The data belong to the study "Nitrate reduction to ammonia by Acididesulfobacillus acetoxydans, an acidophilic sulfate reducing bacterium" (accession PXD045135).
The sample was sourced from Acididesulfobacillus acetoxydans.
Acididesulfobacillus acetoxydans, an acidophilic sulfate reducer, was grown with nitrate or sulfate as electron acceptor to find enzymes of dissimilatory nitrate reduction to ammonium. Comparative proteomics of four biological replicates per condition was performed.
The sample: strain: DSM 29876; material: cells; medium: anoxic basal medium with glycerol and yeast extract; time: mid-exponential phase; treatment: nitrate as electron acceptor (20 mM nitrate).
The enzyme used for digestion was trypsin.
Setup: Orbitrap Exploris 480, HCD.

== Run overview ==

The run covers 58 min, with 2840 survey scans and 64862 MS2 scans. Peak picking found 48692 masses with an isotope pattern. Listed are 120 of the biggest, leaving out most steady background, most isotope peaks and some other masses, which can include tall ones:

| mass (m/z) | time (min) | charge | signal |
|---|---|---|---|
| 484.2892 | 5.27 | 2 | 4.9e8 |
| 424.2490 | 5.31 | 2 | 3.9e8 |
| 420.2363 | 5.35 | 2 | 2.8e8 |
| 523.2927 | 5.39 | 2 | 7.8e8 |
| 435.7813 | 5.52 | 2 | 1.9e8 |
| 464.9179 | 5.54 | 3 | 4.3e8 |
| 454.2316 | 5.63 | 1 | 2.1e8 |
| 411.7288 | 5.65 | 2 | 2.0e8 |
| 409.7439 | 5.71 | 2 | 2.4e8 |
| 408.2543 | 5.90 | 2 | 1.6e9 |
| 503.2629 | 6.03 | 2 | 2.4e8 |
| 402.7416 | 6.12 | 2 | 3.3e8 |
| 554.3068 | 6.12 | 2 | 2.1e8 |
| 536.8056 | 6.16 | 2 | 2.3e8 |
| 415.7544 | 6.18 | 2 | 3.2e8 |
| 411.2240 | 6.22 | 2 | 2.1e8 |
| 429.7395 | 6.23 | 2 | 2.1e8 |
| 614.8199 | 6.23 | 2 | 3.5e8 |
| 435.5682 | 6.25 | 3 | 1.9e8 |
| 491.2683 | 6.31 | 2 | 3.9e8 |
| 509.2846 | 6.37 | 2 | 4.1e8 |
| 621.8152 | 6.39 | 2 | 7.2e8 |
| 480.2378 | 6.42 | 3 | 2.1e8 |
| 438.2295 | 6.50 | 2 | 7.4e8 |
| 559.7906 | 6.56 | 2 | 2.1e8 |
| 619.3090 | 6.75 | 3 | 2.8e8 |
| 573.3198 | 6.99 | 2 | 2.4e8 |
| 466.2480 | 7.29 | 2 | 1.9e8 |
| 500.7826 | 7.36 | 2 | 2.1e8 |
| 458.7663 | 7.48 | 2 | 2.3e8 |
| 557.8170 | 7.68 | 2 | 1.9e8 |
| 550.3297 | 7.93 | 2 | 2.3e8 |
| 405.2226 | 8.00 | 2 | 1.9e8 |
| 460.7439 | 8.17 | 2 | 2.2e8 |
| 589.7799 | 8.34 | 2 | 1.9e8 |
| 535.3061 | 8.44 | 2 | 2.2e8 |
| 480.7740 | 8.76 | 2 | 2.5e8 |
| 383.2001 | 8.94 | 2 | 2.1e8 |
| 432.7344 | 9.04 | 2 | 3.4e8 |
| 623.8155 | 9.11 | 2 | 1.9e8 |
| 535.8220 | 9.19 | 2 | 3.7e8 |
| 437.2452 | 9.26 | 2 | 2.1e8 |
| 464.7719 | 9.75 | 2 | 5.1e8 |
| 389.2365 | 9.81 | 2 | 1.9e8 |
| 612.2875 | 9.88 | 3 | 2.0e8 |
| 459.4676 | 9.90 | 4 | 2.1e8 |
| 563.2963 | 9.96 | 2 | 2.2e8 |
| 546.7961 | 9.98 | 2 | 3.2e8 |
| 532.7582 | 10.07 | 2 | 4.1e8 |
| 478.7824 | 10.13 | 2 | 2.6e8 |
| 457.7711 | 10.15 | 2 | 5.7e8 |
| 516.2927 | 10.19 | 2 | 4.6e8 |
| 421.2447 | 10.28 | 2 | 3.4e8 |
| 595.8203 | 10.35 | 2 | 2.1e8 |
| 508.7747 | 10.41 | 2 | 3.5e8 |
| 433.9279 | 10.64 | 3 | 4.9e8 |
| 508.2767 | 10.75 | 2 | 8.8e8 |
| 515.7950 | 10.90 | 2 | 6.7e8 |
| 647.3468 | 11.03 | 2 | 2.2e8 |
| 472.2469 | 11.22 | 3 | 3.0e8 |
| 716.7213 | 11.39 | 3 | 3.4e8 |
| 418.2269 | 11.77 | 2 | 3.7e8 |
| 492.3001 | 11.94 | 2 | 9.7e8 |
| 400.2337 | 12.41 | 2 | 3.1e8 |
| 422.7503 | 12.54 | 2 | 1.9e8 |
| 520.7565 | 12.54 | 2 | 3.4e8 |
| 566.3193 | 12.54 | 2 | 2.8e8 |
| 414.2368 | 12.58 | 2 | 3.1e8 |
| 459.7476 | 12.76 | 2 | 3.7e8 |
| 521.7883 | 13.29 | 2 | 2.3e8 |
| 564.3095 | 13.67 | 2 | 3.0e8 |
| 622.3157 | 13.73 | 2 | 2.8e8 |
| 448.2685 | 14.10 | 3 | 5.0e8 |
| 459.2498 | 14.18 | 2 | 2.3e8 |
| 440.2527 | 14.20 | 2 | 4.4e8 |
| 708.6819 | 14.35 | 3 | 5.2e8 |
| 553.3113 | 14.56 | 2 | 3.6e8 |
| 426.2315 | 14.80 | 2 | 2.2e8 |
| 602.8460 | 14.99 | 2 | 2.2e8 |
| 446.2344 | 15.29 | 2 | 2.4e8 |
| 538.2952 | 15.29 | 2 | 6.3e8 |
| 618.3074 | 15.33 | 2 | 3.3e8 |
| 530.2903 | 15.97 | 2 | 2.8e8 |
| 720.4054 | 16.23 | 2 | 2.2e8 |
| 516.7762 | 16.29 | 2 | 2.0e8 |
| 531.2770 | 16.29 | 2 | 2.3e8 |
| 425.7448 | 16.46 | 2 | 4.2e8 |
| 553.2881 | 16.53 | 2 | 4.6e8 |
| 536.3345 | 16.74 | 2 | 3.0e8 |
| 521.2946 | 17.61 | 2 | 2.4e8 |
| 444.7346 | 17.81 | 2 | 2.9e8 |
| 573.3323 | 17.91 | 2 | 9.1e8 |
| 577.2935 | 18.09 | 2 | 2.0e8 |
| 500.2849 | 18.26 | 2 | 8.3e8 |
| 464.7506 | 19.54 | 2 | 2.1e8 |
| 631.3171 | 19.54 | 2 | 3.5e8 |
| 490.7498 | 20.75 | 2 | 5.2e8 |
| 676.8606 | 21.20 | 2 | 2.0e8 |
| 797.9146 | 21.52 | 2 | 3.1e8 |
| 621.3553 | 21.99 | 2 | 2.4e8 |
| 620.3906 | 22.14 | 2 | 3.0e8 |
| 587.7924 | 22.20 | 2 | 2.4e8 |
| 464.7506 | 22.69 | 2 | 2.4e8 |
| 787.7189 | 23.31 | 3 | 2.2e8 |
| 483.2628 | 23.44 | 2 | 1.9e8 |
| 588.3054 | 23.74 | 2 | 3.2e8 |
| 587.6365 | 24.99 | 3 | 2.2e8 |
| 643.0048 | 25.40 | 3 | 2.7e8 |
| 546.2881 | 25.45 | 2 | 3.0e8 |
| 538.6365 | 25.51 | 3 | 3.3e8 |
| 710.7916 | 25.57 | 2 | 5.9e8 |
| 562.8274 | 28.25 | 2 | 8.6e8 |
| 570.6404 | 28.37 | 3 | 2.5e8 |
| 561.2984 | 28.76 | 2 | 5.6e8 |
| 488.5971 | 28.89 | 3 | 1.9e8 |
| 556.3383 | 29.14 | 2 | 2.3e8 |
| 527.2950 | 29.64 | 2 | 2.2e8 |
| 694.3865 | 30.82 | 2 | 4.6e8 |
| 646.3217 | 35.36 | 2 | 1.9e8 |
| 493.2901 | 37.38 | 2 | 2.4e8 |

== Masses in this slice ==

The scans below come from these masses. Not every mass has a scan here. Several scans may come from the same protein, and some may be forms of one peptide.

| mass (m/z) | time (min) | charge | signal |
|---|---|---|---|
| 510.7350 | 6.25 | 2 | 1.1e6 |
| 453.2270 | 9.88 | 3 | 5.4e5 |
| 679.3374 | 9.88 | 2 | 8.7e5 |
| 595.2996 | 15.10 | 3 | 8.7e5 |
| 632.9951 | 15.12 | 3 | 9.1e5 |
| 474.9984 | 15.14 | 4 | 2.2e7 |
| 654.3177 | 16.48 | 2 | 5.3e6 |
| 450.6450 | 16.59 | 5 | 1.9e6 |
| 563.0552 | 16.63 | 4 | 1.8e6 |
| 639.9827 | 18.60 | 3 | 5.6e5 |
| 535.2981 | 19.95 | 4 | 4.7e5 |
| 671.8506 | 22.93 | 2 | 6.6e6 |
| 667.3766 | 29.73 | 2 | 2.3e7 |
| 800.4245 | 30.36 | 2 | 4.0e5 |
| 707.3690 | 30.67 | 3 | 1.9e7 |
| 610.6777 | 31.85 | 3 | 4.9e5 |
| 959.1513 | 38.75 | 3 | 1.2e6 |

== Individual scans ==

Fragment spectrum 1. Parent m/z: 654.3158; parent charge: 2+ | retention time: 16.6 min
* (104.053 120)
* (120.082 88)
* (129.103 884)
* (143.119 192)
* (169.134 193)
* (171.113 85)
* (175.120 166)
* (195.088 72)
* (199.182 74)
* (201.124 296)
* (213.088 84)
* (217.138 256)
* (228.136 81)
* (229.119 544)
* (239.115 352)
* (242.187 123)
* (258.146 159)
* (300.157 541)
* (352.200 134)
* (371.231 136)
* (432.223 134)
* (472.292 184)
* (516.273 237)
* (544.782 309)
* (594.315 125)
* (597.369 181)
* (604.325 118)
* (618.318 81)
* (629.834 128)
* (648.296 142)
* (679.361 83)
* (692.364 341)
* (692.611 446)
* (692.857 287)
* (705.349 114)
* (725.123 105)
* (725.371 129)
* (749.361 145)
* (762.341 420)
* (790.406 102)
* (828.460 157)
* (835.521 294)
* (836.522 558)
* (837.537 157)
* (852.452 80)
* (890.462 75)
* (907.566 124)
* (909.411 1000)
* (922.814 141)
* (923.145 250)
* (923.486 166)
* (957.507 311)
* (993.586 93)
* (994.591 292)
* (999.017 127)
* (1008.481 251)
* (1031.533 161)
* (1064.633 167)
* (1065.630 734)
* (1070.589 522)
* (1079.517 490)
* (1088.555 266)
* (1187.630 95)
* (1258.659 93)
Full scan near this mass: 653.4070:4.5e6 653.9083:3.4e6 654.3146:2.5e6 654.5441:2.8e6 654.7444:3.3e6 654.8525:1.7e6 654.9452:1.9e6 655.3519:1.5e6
Ranking:
* VEAVFNTDEGAR - 99%
Assigned peaks: 120.082 -> Imm-F, 175.120 -> y1, 201.124 -> a2, 229.119 -> b2, 300.157 -> b3, 432.223 -> y4, 648.296 -> y6, 762.341 -> y7, 909.411 -> y8, 1008.481 -> y9, 1079.517 -> y10
Probably mixed in: SGIIMPDTAKEKPQEGEVVAVGPGKMEKGER [z=5] - 258.146 -> b3, 371.231 -> b4, 749.361 -> y6, 1031.533 -> y9, 1088.555 -> y10, 1187.630 -> y11, 1258.659 -> y12

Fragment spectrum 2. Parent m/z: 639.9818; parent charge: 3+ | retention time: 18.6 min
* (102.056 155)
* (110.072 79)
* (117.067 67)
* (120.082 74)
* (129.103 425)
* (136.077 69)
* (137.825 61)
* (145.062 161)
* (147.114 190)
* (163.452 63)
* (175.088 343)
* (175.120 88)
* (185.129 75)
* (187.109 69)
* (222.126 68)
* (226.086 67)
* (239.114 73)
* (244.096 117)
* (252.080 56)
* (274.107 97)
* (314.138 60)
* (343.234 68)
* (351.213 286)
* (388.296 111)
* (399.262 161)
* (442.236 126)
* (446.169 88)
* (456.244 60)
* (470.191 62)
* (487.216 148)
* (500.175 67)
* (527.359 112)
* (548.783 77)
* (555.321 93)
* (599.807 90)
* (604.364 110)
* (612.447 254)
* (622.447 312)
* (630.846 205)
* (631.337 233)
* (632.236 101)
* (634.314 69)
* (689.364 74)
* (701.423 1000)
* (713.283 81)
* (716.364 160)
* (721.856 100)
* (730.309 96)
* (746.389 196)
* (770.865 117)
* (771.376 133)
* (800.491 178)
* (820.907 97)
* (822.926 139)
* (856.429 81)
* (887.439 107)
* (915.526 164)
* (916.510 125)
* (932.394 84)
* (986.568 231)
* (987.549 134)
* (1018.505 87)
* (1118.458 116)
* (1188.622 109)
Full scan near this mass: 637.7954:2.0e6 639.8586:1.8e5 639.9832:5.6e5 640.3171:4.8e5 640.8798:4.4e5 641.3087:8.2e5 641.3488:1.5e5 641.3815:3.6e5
Ranking:
* SGENVNEW[Oxidation]ADVPSEKLK - 90%
Assigned peaks: 102.056 -> Imm-E, 117.067 -> a2, 129.103 -> y1-H2O, 145.062 -> b2, 147.114 -> y1, 244.096 -> int. EN, 274.107 -> b3, 314.138 -> int. PSE, 351.213 -> y6++, 388.296 -> y3, 446.169 -> int. NEW[Oxidation], 470.191 -> b5-NH3, 487.216 -> b5, 555.321 -> int. PSEKL, 604.364 -> y5, 634.314 -> precursor-NH3+++, 701.423 -> y6, 713.283 -> b7-NH3, 716.364 -> y12++, 730.309 -> b7, 800.491 -> y7, 822.926 -> y14++, 887.439 -> y15++, 915.526 -> y8, 932.394 -> b8, 986.568 -> y9, 1118.458 -> b10, 1188.622 -> y10

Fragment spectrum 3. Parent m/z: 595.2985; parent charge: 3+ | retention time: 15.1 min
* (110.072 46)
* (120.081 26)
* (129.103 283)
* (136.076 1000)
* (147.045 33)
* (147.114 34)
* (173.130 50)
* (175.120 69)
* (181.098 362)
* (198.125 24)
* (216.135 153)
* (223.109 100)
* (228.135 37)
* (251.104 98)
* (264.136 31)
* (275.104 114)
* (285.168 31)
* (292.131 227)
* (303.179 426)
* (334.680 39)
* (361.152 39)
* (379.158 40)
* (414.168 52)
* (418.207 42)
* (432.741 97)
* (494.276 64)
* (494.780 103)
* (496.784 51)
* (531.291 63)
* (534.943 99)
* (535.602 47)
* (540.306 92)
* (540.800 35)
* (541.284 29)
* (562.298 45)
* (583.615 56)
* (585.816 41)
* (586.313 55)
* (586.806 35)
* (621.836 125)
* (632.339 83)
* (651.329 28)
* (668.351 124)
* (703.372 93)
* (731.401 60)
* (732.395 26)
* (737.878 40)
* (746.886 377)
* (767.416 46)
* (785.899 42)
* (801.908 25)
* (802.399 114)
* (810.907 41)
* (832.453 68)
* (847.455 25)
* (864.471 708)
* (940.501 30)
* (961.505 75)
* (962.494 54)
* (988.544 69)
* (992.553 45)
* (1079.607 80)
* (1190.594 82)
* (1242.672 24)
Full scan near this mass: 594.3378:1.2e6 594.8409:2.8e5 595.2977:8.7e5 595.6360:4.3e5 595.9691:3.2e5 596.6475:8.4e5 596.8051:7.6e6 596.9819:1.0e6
Ranking:
* YQSYYSKPVHLDQR - 99%
Assigned peaks: 110.072 -> Imm-H, 136.076 -> Imm-Y, 175.120 -> y1, 198.125 -> int. SK-H2O, 216.135 -> int. SK, 223.109 -> int. SY-CO, 251.104 -> int. SY, 264.136 -> a2, 275.104 -> b2-NH3, 285.168 -> y2-H2O, 292.131 -> b2, 303.179 -> y2, 334.680 -> y5++, 361.152 -> b3-H2O, 379.158 -> b3, 414.168 -> int. SYY, 418.207 -> y3, 432.741 -> y7++, 496.784 -> y8++, 531.291 -> y4, 540.306 -> y9++, 562.298 -> int. PVHLD, 621.836 -> y10++, 651.329 -> y5-NH3, 668.351 -> y5, 703.372 -> y11++, 737.878 -> y12-H2O++, 746.886 -> y12++, 767.416 -> y6, 801.908 -> y13-H2O++, 802.399 -> y13-NH3++, 810.907 -> y13++, 847.455 -> y7-NH3, 864.471 -> y7, 1079.607 -> y9, 1242.672 -> y10

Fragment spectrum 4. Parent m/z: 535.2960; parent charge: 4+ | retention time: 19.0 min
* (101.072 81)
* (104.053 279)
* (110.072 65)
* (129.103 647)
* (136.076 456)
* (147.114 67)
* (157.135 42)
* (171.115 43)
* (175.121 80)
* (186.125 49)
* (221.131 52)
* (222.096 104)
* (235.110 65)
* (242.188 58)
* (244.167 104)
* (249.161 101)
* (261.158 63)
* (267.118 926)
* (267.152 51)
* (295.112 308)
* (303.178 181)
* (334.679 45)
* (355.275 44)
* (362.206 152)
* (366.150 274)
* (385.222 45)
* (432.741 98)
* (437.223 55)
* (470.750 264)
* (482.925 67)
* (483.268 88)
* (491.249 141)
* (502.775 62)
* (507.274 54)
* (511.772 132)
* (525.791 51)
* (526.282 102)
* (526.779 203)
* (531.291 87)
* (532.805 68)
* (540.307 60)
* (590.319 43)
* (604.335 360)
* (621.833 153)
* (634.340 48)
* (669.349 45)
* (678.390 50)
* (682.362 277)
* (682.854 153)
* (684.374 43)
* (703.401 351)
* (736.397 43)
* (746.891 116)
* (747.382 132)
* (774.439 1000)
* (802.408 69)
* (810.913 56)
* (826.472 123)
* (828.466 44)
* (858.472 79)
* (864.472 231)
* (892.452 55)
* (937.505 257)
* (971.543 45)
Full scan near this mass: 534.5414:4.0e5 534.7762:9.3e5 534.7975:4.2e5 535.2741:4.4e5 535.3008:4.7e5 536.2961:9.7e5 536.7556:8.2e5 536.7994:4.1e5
Against scan 3, the neutral mass is about 354.28 Da heavier. The peaks in common include scan 3's y4, y5++, y7, y7++, y9++, y10++, y12++ and y13++.
Ranking:
* LKIYQSYYSKPVHLDQR - 99%
Assigned peaks: 101.072 -> Imm-Q, 110.072 -> Imm-H, 136.076 -> Imm-Y, 175.121 -> y1, 242.188 -> b2, 303.178 -> y2, 334.679 -> y5++, 355.275 -> b3, 432.741 -> y7++, 531.291 -> y4, 540.307 -> y9++, 621.833 -> y10++, 746.891 -> y12++, 802.408 -> y13-NH3++, 810.913 -> y13++, 864.472 -> y7, 892.452 -> y14++
Probably mixed in: MYAVIETGGK [z=2] - 147.114 -> y1, 261.158 -> y3, 295.112 -> b2, 362.206 -> y4, 366.150 -> b3, 491.249 -> y5, 604.335 -> y6, 703.401 -> y7, 774.439 -> y8, 937.505 -> y9

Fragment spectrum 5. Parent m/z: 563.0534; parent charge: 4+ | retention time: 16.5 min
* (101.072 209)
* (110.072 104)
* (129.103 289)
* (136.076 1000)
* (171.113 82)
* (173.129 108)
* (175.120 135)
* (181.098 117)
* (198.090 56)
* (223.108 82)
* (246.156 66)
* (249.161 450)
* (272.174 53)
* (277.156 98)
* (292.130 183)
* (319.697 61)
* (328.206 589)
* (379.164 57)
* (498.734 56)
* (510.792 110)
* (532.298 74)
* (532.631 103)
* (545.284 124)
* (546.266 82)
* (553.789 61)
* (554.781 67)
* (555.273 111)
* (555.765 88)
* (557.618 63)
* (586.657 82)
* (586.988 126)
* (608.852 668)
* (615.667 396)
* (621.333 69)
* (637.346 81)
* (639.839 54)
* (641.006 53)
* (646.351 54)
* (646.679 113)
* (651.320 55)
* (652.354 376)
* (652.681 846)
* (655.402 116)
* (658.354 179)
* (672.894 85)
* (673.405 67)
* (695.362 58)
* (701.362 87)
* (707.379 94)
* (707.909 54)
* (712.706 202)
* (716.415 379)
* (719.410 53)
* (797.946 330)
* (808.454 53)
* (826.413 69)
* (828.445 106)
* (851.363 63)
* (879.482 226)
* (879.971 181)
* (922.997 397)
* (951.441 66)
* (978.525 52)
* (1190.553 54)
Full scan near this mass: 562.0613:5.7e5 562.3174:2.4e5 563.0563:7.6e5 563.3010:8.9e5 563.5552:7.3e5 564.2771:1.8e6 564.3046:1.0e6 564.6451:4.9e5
Ranking:
* IYQSYYSKPVHLDQRVPR - 99%
Assigned peaks: 101.072 -> Imm-Q, 110.072 -> Imm-H, 136.076 -> Imm-Y, 175.120 -> y1, 249.161 -> a2, 272.174 -> y2, 277.156 -> b2, 292.130 -> int. YQ, 328.206 -> y5++, 379.164 -> int. YQS, 510.792 -> y8++, 532.298 -> y13+++, 532.631 -> y13+++ isotope, 586.657 -> y14+++, 586.988 -> y14+++ isotope, 608.852 -> y10++, 615.667 -> y15+++, 655.402 -> y5, 658.354 -> y16+++, 672.894 -> y11++, 707.909 -> y12-NH3++, 712.706 -> y17+++, 716.415 -> y12++, 797.946 -> y13++, 879.482 -> y14++, 922.997 -> y15++

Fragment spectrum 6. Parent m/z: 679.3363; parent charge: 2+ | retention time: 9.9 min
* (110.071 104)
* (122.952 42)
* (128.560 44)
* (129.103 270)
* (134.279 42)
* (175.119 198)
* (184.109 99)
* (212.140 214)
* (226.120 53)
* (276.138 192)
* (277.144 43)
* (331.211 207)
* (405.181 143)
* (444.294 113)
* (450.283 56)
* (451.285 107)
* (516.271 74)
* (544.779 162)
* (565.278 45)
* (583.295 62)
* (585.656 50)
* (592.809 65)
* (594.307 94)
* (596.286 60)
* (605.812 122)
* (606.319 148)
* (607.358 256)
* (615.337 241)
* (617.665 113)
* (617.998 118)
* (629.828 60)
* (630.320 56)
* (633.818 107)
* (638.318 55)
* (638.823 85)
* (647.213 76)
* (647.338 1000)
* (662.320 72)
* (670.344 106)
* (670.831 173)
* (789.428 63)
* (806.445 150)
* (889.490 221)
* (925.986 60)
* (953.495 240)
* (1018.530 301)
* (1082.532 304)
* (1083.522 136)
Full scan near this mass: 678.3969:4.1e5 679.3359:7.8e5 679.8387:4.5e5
Ranking:
* M[Oxidation]KEM[Oxidation]QAYIGVR - 99%
Assigned peaks: 175.119 -> y1, 212.140 -> b2-CH4SO, 276.138 -> b2, 331.211 -> y3, 405.181 -> b3, 444.294 -> y4, 605.812 -> y10++, 606.319 -> y10++ isotope, 607.358 -> y5, 647.338 -> precursor-CH4SO++, 789.428 -> y7-NH3, 806.445 -> y7, 889.490 -> y8-CH4SO, 953.495 -> y8, 1018.530 -> y9-CH4SO, 1082.532 -> y9

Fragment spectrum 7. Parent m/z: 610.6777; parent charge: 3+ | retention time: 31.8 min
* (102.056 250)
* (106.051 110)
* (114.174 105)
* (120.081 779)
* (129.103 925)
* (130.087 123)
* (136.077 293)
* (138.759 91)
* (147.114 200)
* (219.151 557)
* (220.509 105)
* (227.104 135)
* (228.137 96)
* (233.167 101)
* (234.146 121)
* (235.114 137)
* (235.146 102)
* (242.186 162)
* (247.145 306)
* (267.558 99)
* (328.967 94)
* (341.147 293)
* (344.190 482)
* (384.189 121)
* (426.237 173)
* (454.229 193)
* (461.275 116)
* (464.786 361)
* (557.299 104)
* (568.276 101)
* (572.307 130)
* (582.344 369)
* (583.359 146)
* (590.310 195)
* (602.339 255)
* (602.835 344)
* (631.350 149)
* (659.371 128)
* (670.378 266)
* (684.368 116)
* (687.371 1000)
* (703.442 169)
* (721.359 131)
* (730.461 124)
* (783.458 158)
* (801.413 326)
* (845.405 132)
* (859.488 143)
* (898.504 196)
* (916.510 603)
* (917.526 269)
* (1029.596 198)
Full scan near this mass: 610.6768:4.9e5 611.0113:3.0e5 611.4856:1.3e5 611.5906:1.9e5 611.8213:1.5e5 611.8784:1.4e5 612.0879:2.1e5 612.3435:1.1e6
Ranking:
* FVLKELEGLNPENLKS - 99%
Assigned peaks: 102.056 -> Imm-E, 106.051 -> y1, 120.081 -> Imm-F, 219.151 -> a2, 227.104 -> int. PE, 228.137 -> int. LN, 234.146 -> y2, 242.186 -> int. LK, 247.145 -> b2, 341.147 -> int. NPE, 344.190 -> y6++, 454.229 -> int. LNPE, 461.275 -> y4, 572.307 -> y5-H2O, 590.310 -> y5, 687.371 -> y6, 730.461 -> b6, 801.413 -> y7, 859.488 -> b7, 898.504 -> b8-H2O, 916.510 -> b8, 1029.596 -> b9

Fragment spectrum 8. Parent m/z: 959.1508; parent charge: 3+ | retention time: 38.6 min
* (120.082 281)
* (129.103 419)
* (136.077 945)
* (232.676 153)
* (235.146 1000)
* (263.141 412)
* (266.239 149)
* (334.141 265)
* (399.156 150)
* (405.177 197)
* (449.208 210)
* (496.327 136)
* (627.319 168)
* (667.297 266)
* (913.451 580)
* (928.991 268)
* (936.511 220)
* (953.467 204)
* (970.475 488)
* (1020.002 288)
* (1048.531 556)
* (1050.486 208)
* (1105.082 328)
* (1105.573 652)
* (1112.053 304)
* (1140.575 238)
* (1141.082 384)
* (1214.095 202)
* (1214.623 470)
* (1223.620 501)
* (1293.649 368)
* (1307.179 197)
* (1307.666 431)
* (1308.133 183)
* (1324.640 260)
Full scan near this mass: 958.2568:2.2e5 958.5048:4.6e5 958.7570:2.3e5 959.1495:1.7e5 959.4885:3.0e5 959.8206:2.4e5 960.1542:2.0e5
Ranking:
* YVGEFALGVNPYIQTPMKDTLFDEK - 90%
Assigned peaks: 120.082 -> Imm-F, 129.103 -> y1-H2O, 136.077 -> Imm-Y, 235.146 -> a2, 263.141 -> b2, 334.141 -> int. GEF, 405.177 -> int. GEFA, 449.208 -> b4, 667.297 -> b6, 913.451 -> y15++, 953.467 -> precursor-NH3+++, 970.475 -> y16++, 1020.002 -> y17++, 1048.531 -> y18++, 1105.082 -> y19++, 1140.575 -> y20++, 1141.082 -> y20++ isotope, 1214.095 -> y21++, 1223.620 -> y10, 1324.640 -> y11

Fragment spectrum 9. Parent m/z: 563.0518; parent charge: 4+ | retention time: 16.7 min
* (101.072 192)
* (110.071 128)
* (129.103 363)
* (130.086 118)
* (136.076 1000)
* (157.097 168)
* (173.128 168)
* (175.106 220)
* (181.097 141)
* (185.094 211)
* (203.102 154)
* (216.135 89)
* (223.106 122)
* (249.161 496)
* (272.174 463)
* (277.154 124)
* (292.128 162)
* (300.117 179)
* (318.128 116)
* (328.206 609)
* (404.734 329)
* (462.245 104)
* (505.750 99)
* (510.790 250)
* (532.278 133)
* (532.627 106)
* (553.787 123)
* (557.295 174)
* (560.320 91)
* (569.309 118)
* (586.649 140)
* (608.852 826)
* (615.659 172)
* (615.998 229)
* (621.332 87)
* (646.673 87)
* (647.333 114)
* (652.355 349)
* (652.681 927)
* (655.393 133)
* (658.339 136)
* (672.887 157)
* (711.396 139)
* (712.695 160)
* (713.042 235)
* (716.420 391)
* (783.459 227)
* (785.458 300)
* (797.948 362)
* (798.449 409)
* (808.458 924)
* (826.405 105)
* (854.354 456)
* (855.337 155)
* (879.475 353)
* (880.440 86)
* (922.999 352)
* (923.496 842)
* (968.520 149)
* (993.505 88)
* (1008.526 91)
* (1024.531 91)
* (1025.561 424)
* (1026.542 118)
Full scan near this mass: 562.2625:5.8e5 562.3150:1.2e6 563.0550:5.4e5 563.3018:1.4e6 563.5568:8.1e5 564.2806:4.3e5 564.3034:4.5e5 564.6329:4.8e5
The same precursor as scan 5 and at about the same time. Shared peaks include scan 5's y12++, y13++, y14++, y14+++, y15++, y15+++, y16+++ and y17+++.
Ranking:
* IYQSYYSKPVHLDQRVPR - 99%
Assigned peaks: 101.072 -> Imm-Q, 110.071 -> Imm-H, 136.076 -> Imm-Y, 249.161 -> a2, 272.174 -> y2, 277.154 -> b2, 328.206 -> y5++, 510.790 -> y8++, 532.278 -> b13+++, 560.320 -> y9++, 586.649 -> y14+++, 608.852 -> y10++, 615.659 -> y15+++, 615.998 -> y15+++ isotope, 655.393 -> y5, 658.339 -> y16+++, 672.887 -> y11++, 712.695 -> y17+++, 716.420 -> y12++, 797.948 -> y13++, 798.449 -> y13++ isotope, 879.475 -> y14++, 922.999 -> y15++

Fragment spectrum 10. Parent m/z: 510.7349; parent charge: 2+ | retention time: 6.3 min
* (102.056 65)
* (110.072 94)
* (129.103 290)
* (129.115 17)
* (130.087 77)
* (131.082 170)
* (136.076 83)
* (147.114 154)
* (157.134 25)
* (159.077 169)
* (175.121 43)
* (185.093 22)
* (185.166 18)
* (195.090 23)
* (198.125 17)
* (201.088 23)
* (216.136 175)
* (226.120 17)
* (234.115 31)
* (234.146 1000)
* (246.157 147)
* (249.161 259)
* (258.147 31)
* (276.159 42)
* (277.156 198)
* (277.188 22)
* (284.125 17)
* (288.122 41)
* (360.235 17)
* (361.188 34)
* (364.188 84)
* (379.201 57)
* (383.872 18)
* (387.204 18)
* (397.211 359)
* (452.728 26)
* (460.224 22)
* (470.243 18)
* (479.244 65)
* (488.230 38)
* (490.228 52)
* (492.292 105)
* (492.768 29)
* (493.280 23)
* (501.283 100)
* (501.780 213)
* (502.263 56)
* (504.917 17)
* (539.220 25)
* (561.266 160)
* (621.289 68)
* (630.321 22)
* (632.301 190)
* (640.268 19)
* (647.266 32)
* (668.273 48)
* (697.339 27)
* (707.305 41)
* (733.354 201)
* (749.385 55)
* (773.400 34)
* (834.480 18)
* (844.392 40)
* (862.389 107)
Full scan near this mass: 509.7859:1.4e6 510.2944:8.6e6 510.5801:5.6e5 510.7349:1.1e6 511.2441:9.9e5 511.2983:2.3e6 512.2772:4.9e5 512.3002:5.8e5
Ranking: unknown

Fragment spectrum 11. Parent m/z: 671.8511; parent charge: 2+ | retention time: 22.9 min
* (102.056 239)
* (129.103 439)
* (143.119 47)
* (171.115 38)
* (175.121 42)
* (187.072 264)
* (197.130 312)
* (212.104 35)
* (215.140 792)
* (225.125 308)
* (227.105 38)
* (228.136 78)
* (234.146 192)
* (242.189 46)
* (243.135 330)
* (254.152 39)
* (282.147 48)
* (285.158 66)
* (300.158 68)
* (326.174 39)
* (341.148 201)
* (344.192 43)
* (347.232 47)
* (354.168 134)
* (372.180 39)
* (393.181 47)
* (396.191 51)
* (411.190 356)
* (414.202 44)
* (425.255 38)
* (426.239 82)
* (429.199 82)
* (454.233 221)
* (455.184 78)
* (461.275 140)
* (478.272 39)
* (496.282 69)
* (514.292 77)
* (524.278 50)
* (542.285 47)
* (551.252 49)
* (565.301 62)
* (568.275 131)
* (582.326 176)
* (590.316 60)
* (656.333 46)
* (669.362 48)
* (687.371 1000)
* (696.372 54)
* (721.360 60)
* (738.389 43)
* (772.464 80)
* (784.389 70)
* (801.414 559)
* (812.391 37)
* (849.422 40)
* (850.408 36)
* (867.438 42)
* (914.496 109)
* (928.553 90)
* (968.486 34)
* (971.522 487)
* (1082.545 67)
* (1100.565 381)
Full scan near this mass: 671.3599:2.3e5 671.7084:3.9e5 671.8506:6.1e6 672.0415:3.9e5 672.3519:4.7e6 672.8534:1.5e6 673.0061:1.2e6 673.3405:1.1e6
Compared with scan 7, the neutral mass is about 487.32 Da lighter. Shared peaks include scan 7's y2, y4, y5, y6, y6++ and y7. Moved by the same mass: that scan's b6 to 243.135 (b2 here), b9 to 542.285 (b5 here).
Ranking:
* ELEGLNPENLKS - 99%
Assigned peaks: 102.056 -> a1, 143.119 -> int. GL-CO, 171.115 -> int. GL, 187.072 -> int. EG, 212.104 -> int. NP, 215.140 -> a2, 225.125 -> b2-H2O, 227.105 -> int. PE, 228.136 -> int. LN, 234.146 -> y2, 242.189 -> int. LK, 243.135 -> b2, 282.147 -> int. LEG-H2O, 285.158 -> int. GLN, 300.158 -> int. LEG, 341.148 -> int. NPE, 344.192 -> y6++, 347.232 -> y3, 354.168 -> b3-H2O, 372.180 -> b3, 411.190 -> b4-H2O, 414.202 -> int. EGLN, 429.199 -> b4, 454.233 -> int. LNPE, 461.275 -> y4, 514.292 -> a5, 524.278 -> b5-H2O, 542.285 -> b5, 582.326 -> int. PENLK, 590.316 -> y5, 656.333 -> b6, 669.362 -> y6-H2O, 687.371 -> y6, 784.389 -> y7-NH3, 801.414 -> y7, 914.496 -> y8, 971.522 -> y9, 1082.545 -> y10-H2O, 1100.565 -> y10

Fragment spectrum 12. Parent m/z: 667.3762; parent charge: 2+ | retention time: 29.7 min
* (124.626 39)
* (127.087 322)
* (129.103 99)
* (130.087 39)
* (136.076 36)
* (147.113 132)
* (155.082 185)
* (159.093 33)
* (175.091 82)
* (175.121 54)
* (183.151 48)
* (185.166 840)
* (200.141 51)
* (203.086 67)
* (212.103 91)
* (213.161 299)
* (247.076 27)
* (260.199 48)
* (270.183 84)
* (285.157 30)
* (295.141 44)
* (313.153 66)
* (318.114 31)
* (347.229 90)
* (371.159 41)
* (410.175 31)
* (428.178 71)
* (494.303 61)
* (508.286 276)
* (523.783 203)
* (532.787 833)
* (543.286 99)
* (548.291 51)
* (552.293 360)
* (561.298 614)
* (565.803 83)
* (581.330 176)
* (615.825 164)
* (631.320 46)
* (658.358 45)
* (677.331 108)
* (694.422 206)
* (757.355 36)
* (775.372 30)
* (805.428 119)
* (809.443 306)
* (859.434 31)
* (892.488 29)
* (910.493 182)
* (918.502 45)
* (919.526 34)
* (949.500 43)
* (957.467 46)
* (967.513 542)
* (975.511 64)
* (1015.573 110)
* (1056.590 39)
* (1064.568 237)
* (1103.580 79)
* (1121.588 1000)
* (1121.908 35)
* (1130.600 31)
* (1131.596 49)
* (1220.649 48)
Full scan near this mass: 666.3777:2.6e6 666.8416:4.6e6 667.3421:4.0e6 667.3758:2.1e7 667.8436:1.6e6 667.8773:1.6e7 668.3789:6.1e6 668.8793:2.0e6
Ranking:
* LVGPGTDLSFSIK - 99%
Assigned peaks: 127.087 -> int. GP-CO, 129.103 -> y1-H2O, 130.087 -> y1-NH3, 147.113 -> y1, 155.082 -> int. GP, 185.166 -> a2, 212.103 -> int. GPG, 213.161 -> b2, 260.199 -> y2, 270.183 -> b3, 313.153 -> int. GPGT, 347.229 -> y3, 371.159 -> int. PGTD, 494.303 -> y4, 523.783 -> y10-H2O++, 532.787 -> y10++, 552.293 -> y11-H2O++, 561.298 -> y11++, 581.330 -> y5, 694.422 -> y6, 809.443 -> y7, 892.488 -> y8-H2O, 910.493 -> y8, 949.500 -> y9-H2O, 967.513 -> y9, 1064.568 -> y10, 1103.580 -> y11-H2O, 1121.588 -> y11, 1220.649 -> y12
Probably mixed in: AMDPLKELMER [z=2] - 175.121 -> y1, 203.086 -> b2, 318.114 -> b3, 548.291 -> y4, 677.331 -> y5, 805.428 -> y6, 1130.600 -> y9

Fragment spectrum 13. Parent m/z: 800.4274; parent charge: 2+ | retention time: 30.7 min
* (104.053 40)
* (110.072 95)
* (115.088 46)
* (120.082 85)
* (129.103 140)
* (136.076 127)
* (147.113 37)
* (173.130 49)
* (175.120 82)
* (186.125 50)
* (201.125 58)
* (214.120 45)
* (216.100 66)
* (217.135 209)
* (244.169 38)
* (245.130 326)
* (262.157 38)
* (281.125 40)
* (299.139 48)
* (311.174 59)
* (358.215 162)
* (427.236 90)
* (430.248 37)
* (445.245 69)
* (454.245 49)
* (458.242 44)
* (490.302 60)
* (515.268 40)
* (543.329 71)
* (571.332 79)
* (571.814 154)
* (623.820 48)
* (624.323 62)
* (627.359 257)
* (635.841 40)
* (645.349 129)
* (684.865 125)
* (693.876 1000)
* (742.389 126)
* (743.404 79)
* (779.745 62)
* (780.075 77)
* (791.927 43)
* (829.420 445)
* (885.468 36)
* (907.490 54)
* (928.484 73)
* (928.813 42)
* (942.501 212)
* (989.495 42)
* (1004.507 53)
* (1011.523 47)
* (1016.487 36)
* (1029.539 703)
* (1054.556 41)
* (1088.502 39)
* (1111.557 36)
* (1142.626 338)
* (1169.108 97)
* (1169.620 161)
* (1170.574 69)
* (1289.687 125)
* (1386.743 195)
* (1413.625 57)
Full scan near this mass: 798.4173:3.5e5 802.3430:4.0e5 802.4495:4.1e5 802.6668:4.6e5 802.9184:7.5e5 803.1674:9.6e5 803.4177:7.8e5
Ranking:
* GGVPFLSISDHTLTR - 90%
Assigned peaks: 110.072 -> Imm-H, 120.082 -> Imm-F, 173.130 -> int. LS-CO, 175.120 -> y1, 186.125 -> a3, 201.125 -> int. LS, 214.120 -> b3, 217.135 -> int. PF-CO, 245.130 -> int. PF, 311.174 -> b4, 358.215 -> int. PFL, 430.248 -> a5, 445.245 -> int. PFLS, 458.242 -> b5, 490.302 -> y4, 515.268 -> y9++, 543.329 -> a6, 571.332 -> b6, 571.814 -> y10++, 627.359 -> y5, 645.349 -> y11++, 684.865 -> y12-H2O++, 693.876 -> y12++, 742.389 -> y6, 743.404 -> y13++, 791.927 -> precursor-NH3++, 829.420 -> y7, 942.501 -> y8, 1011.523 -> y9-H2O, 1029.539 -> y9, 1142.626 -> y10, 1289.687 -> y11, 1386.743 -> y12

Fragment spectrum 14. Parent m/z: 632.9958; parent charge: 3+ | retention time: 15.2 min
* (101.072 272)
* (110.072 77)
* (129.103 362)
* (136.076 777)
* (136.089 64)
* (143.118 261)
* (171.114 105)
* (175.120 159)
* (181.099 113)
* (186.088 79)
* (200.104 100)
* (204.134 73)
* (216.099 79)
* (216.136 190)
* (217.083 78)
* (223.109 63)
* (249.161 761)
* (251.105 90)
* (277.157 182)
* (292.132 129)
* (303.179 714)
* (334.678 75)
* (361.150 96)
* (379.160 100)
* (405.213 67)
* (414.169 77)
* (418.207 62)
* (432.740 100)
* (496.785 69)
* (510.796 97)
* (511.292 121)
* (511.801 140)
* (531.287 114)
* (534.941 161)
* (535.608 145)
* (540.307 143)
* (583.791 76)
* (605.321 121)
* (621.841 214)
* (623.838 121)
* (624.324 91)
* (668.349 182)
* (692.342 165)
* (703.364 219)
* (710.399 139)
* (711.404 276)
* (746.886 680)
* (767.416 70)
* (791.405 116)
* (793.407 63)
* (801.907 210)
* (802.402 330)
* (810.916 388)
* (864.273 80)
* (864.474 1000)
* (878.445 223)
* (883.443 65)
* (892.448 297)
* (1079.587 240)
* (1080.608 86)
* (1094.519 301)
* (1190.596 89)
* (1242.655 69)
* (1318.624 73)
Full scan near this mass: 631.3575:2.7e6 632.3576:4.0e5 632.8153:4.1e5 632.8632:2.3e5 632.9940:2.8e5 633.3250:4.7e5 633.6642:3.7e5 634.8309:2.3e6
Relative to scan 3, this peptide measures about 113.09 Da heavier. The two peak together, so the shorter may have broken off the longer in the ion source. The peaks in common include that scan's y8++, y9, y9++, y10, y10++, y11++, y12++ and y13++. Shifted by that mass: scan 3's b2 to 405.213 (b3 here).
Ranking:
* IYQSYYSKPVHLDQR - 99%
Assigned peaks: 101.072 -> Imm-Q, 110.072 -> Imm-H, 136.076 -> Imm-Y, 175.120 -> y1, 216.099 -> int. QS, 216.136 -> int. SK, 223.109 -> int. SY-CO, 249.161 -> a2, 251.105 -> int. SY, 277.157 -> b2, 292.132 -> int. YQ, 303.179 -> y2, 334.678 -> y5++, 361.150 -> int. YQS-H2O, 379.160 -> int. YQS, 405.213 -> b3, 414.169 -> int. SYY, 418.207 -> y3, 432.740 -> y7++, 496.785 -> y8++, 531.287 -> y4, 540.307 -> y9++, 621.841 -> y10++, 668.349 -> y5, 703.364 -> y11++, 746.886 -> y12++, 767.416 -> y6, 801.907 -> y13-H2O++, 802.402 -> y13-NH3++, 810.916 -> y13++, 864.474 -> y7, 883.443 -> y14-H2O++, 892.448 -> y14++, 1079.587 -> y9, 1242.655 -> y10
Probably mixed in: AVSESVSSWQGK [z=2] - 171.114 -> b2, 204.134 -> y2, 692.342 -> y6, 791.405 -> y7, 878.445 -> y8, 1094.519 -> y10

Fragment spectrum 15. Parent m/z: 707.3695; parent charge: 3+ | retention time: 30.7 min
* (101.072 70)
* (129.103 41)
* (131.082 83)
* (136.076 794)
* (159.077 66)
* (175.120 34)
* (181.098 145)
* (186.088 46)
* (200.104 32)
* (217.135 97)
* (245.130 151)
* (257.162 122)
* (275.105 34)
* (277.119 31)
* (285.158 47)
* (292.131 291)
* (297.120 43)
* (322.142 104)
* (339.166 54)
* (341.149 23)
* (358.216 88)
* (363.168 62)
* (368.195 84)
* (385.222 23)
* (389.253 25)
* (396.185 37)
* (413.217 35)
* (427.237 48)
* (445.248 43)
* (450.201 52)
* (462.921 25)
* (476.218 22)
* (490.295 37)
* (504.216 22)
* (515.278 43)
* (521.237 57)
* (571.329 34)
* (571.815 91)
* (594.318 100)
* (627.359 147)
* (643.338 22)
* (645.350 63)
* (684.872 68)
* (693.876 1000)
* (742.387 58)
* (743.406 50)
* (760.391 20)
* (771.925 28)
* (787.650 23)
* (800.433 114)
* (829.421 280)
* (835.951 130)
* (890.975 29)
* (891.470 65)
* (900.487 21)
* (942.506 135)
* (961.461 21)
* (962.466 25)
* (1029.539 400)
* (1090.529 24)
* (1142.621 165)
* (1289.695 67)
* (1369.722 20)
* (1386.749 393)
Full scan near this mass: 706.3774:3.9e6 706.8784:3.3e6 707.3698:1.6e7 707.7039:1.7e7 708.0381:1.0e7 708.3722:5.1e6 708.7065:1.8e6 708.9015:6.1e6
Against scan 13, this peptide measures about 520.25 Da heavier. Shared peaks include scan 13's y9++, y10, y10++, y11, y11++, y12, y12++ and y13++.
Ranking:
* SAYQAGGVPFLSISDHTLTR - 99%
Assigned peaks: 101.072 -> Imm-Q, 131.082 -> a2, 136.076 -> Imm-Y, 159.077 -> b2, 175.120 -> y1, 186.088 -> int. AGG, 200.104 -> int. QA, 217.135 -> int. PF-CO, 245.130 -> int. PF, 285.158 -> int. AGGV, 292.131 -> int. YQ, 322.142 -> b3, 358.216 -> int. PFL, 363.168 -> int. AYQ, 389.253 -> y3, 445.248 -> int. PFLS, 450.201 -> b4, 504.216 -> b5-NH3, 515.278 -> y9++, 521.237 -> b5, 571.815 -> y10++, 627.359 -> y5, 645.350 -> y11++, 684.872 -> y12-H2O++, 693.876 -> y12++, 742.387 -> y6, 743.406 -> y13++, 771.925 -> y14++, 800.433 -> y15++, 829.421 -> y7, 835.951 -> y16++, 890.975 -> y17-H2O++, 891.470 -> y17-NH3++, 942.506 -> y8, 1029.539 -> y9, 1142.621 -> y10, 1289.695 -> y11, 1369.722 -> y12-NH3, 1386.749 -> y12

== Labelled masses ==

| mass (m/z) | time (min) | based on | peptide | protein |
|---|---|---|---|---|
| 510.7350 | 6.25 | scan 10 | unknown | - |
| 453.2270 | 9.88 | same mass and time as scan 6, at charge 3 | M[Oxidation]KEM[Oxidation]QAYIGVR | Peptidase M29 aminopeptidase II (A0A8S0W925) |
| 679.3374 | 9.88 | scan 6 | M[Oxidation]KEM[Oxidation]QAYIGVR | Peptidase M29 aminopeptidase II (A0A8S0W925) |
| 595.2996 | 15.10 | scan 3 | YQSYYSKPVHLDQR | Peptidase M29 aminopeptidase II (A0A8S0W925) |
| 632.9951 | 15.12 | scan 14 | IYQSYYSKPVHLDQR | Peptidase M29 aminopeptidase II (A0A8S0W925) |
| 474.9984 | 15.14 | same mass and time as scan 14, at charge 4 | IYQSYYSKPVHLDQR | Peptidase M29 aminopeptidase II (A0A8S0W925) |
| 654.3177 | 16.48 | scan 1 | VEAVFNTDEGAR | Peptidase M29 aminopeptidase II (A0A8S0W925) |
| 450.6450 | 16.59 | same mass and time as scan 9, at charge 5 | IYQSYYSKPVHLDQRVPR | Peptidase M29 aminopeptidase II (A0A8S0W925) |
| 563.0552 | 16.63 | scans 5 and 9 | IYQSYYSKPVHLDQRVPR | Peptidase M29 aminopeptidase II (A0A8S0W925) |
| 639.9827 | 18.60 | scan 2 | SGENVNEW[Oxidation]ADVPSEKLK | Peptidase M29 aminopeptidase II (A0A8S0W925) |
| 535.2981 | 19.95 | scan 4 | LKIYQSYYSKPVHLDQR | Peptidase M29 aminopeptidase II (A0A8S0W925) |
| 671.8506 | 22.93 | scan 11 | ELEGLNPENLKS | Peptidase M29 aminopeptidase II (A0A8S0W925) |
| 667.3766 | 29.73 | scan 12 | LVGPGTDLSFSIK | Peptidase M29 aminopeptidase II (A0A8S0W925) |
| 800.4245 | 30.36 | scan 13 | GGVPFLSISDHTLTR | Peptidase M29 aminopeptidase II (A0A8S0W925) |
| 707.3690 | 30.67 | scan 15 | SAYQAGGVPFLSISDHTLTR | Peptidase M29 aminopeptidase II (A0A8S0W925) |
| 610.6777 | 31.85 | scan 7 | FVLKELEGLNPENLKS | Peptidase M29 aminopeptidase II (A0A8S0W925) |
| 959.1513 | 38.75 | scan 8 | YVGEFALGVNPYIQTPMKDTLFDEK | Peptidase M29 aminopeptidase II (A0A8S0W925) |

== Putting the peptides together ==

- Scans 1, 2, 3, 4, 5, 6, 7, 8, 9, 11, 12, 13, 14 and 15: 13 peptides of Peptidase M29 aminopeptidase II (DEACI_1959, A0A8S0W925). These scans cover residues 44-63, 85-130, 188-200, 267-303 and 357-372 of its 372 residues.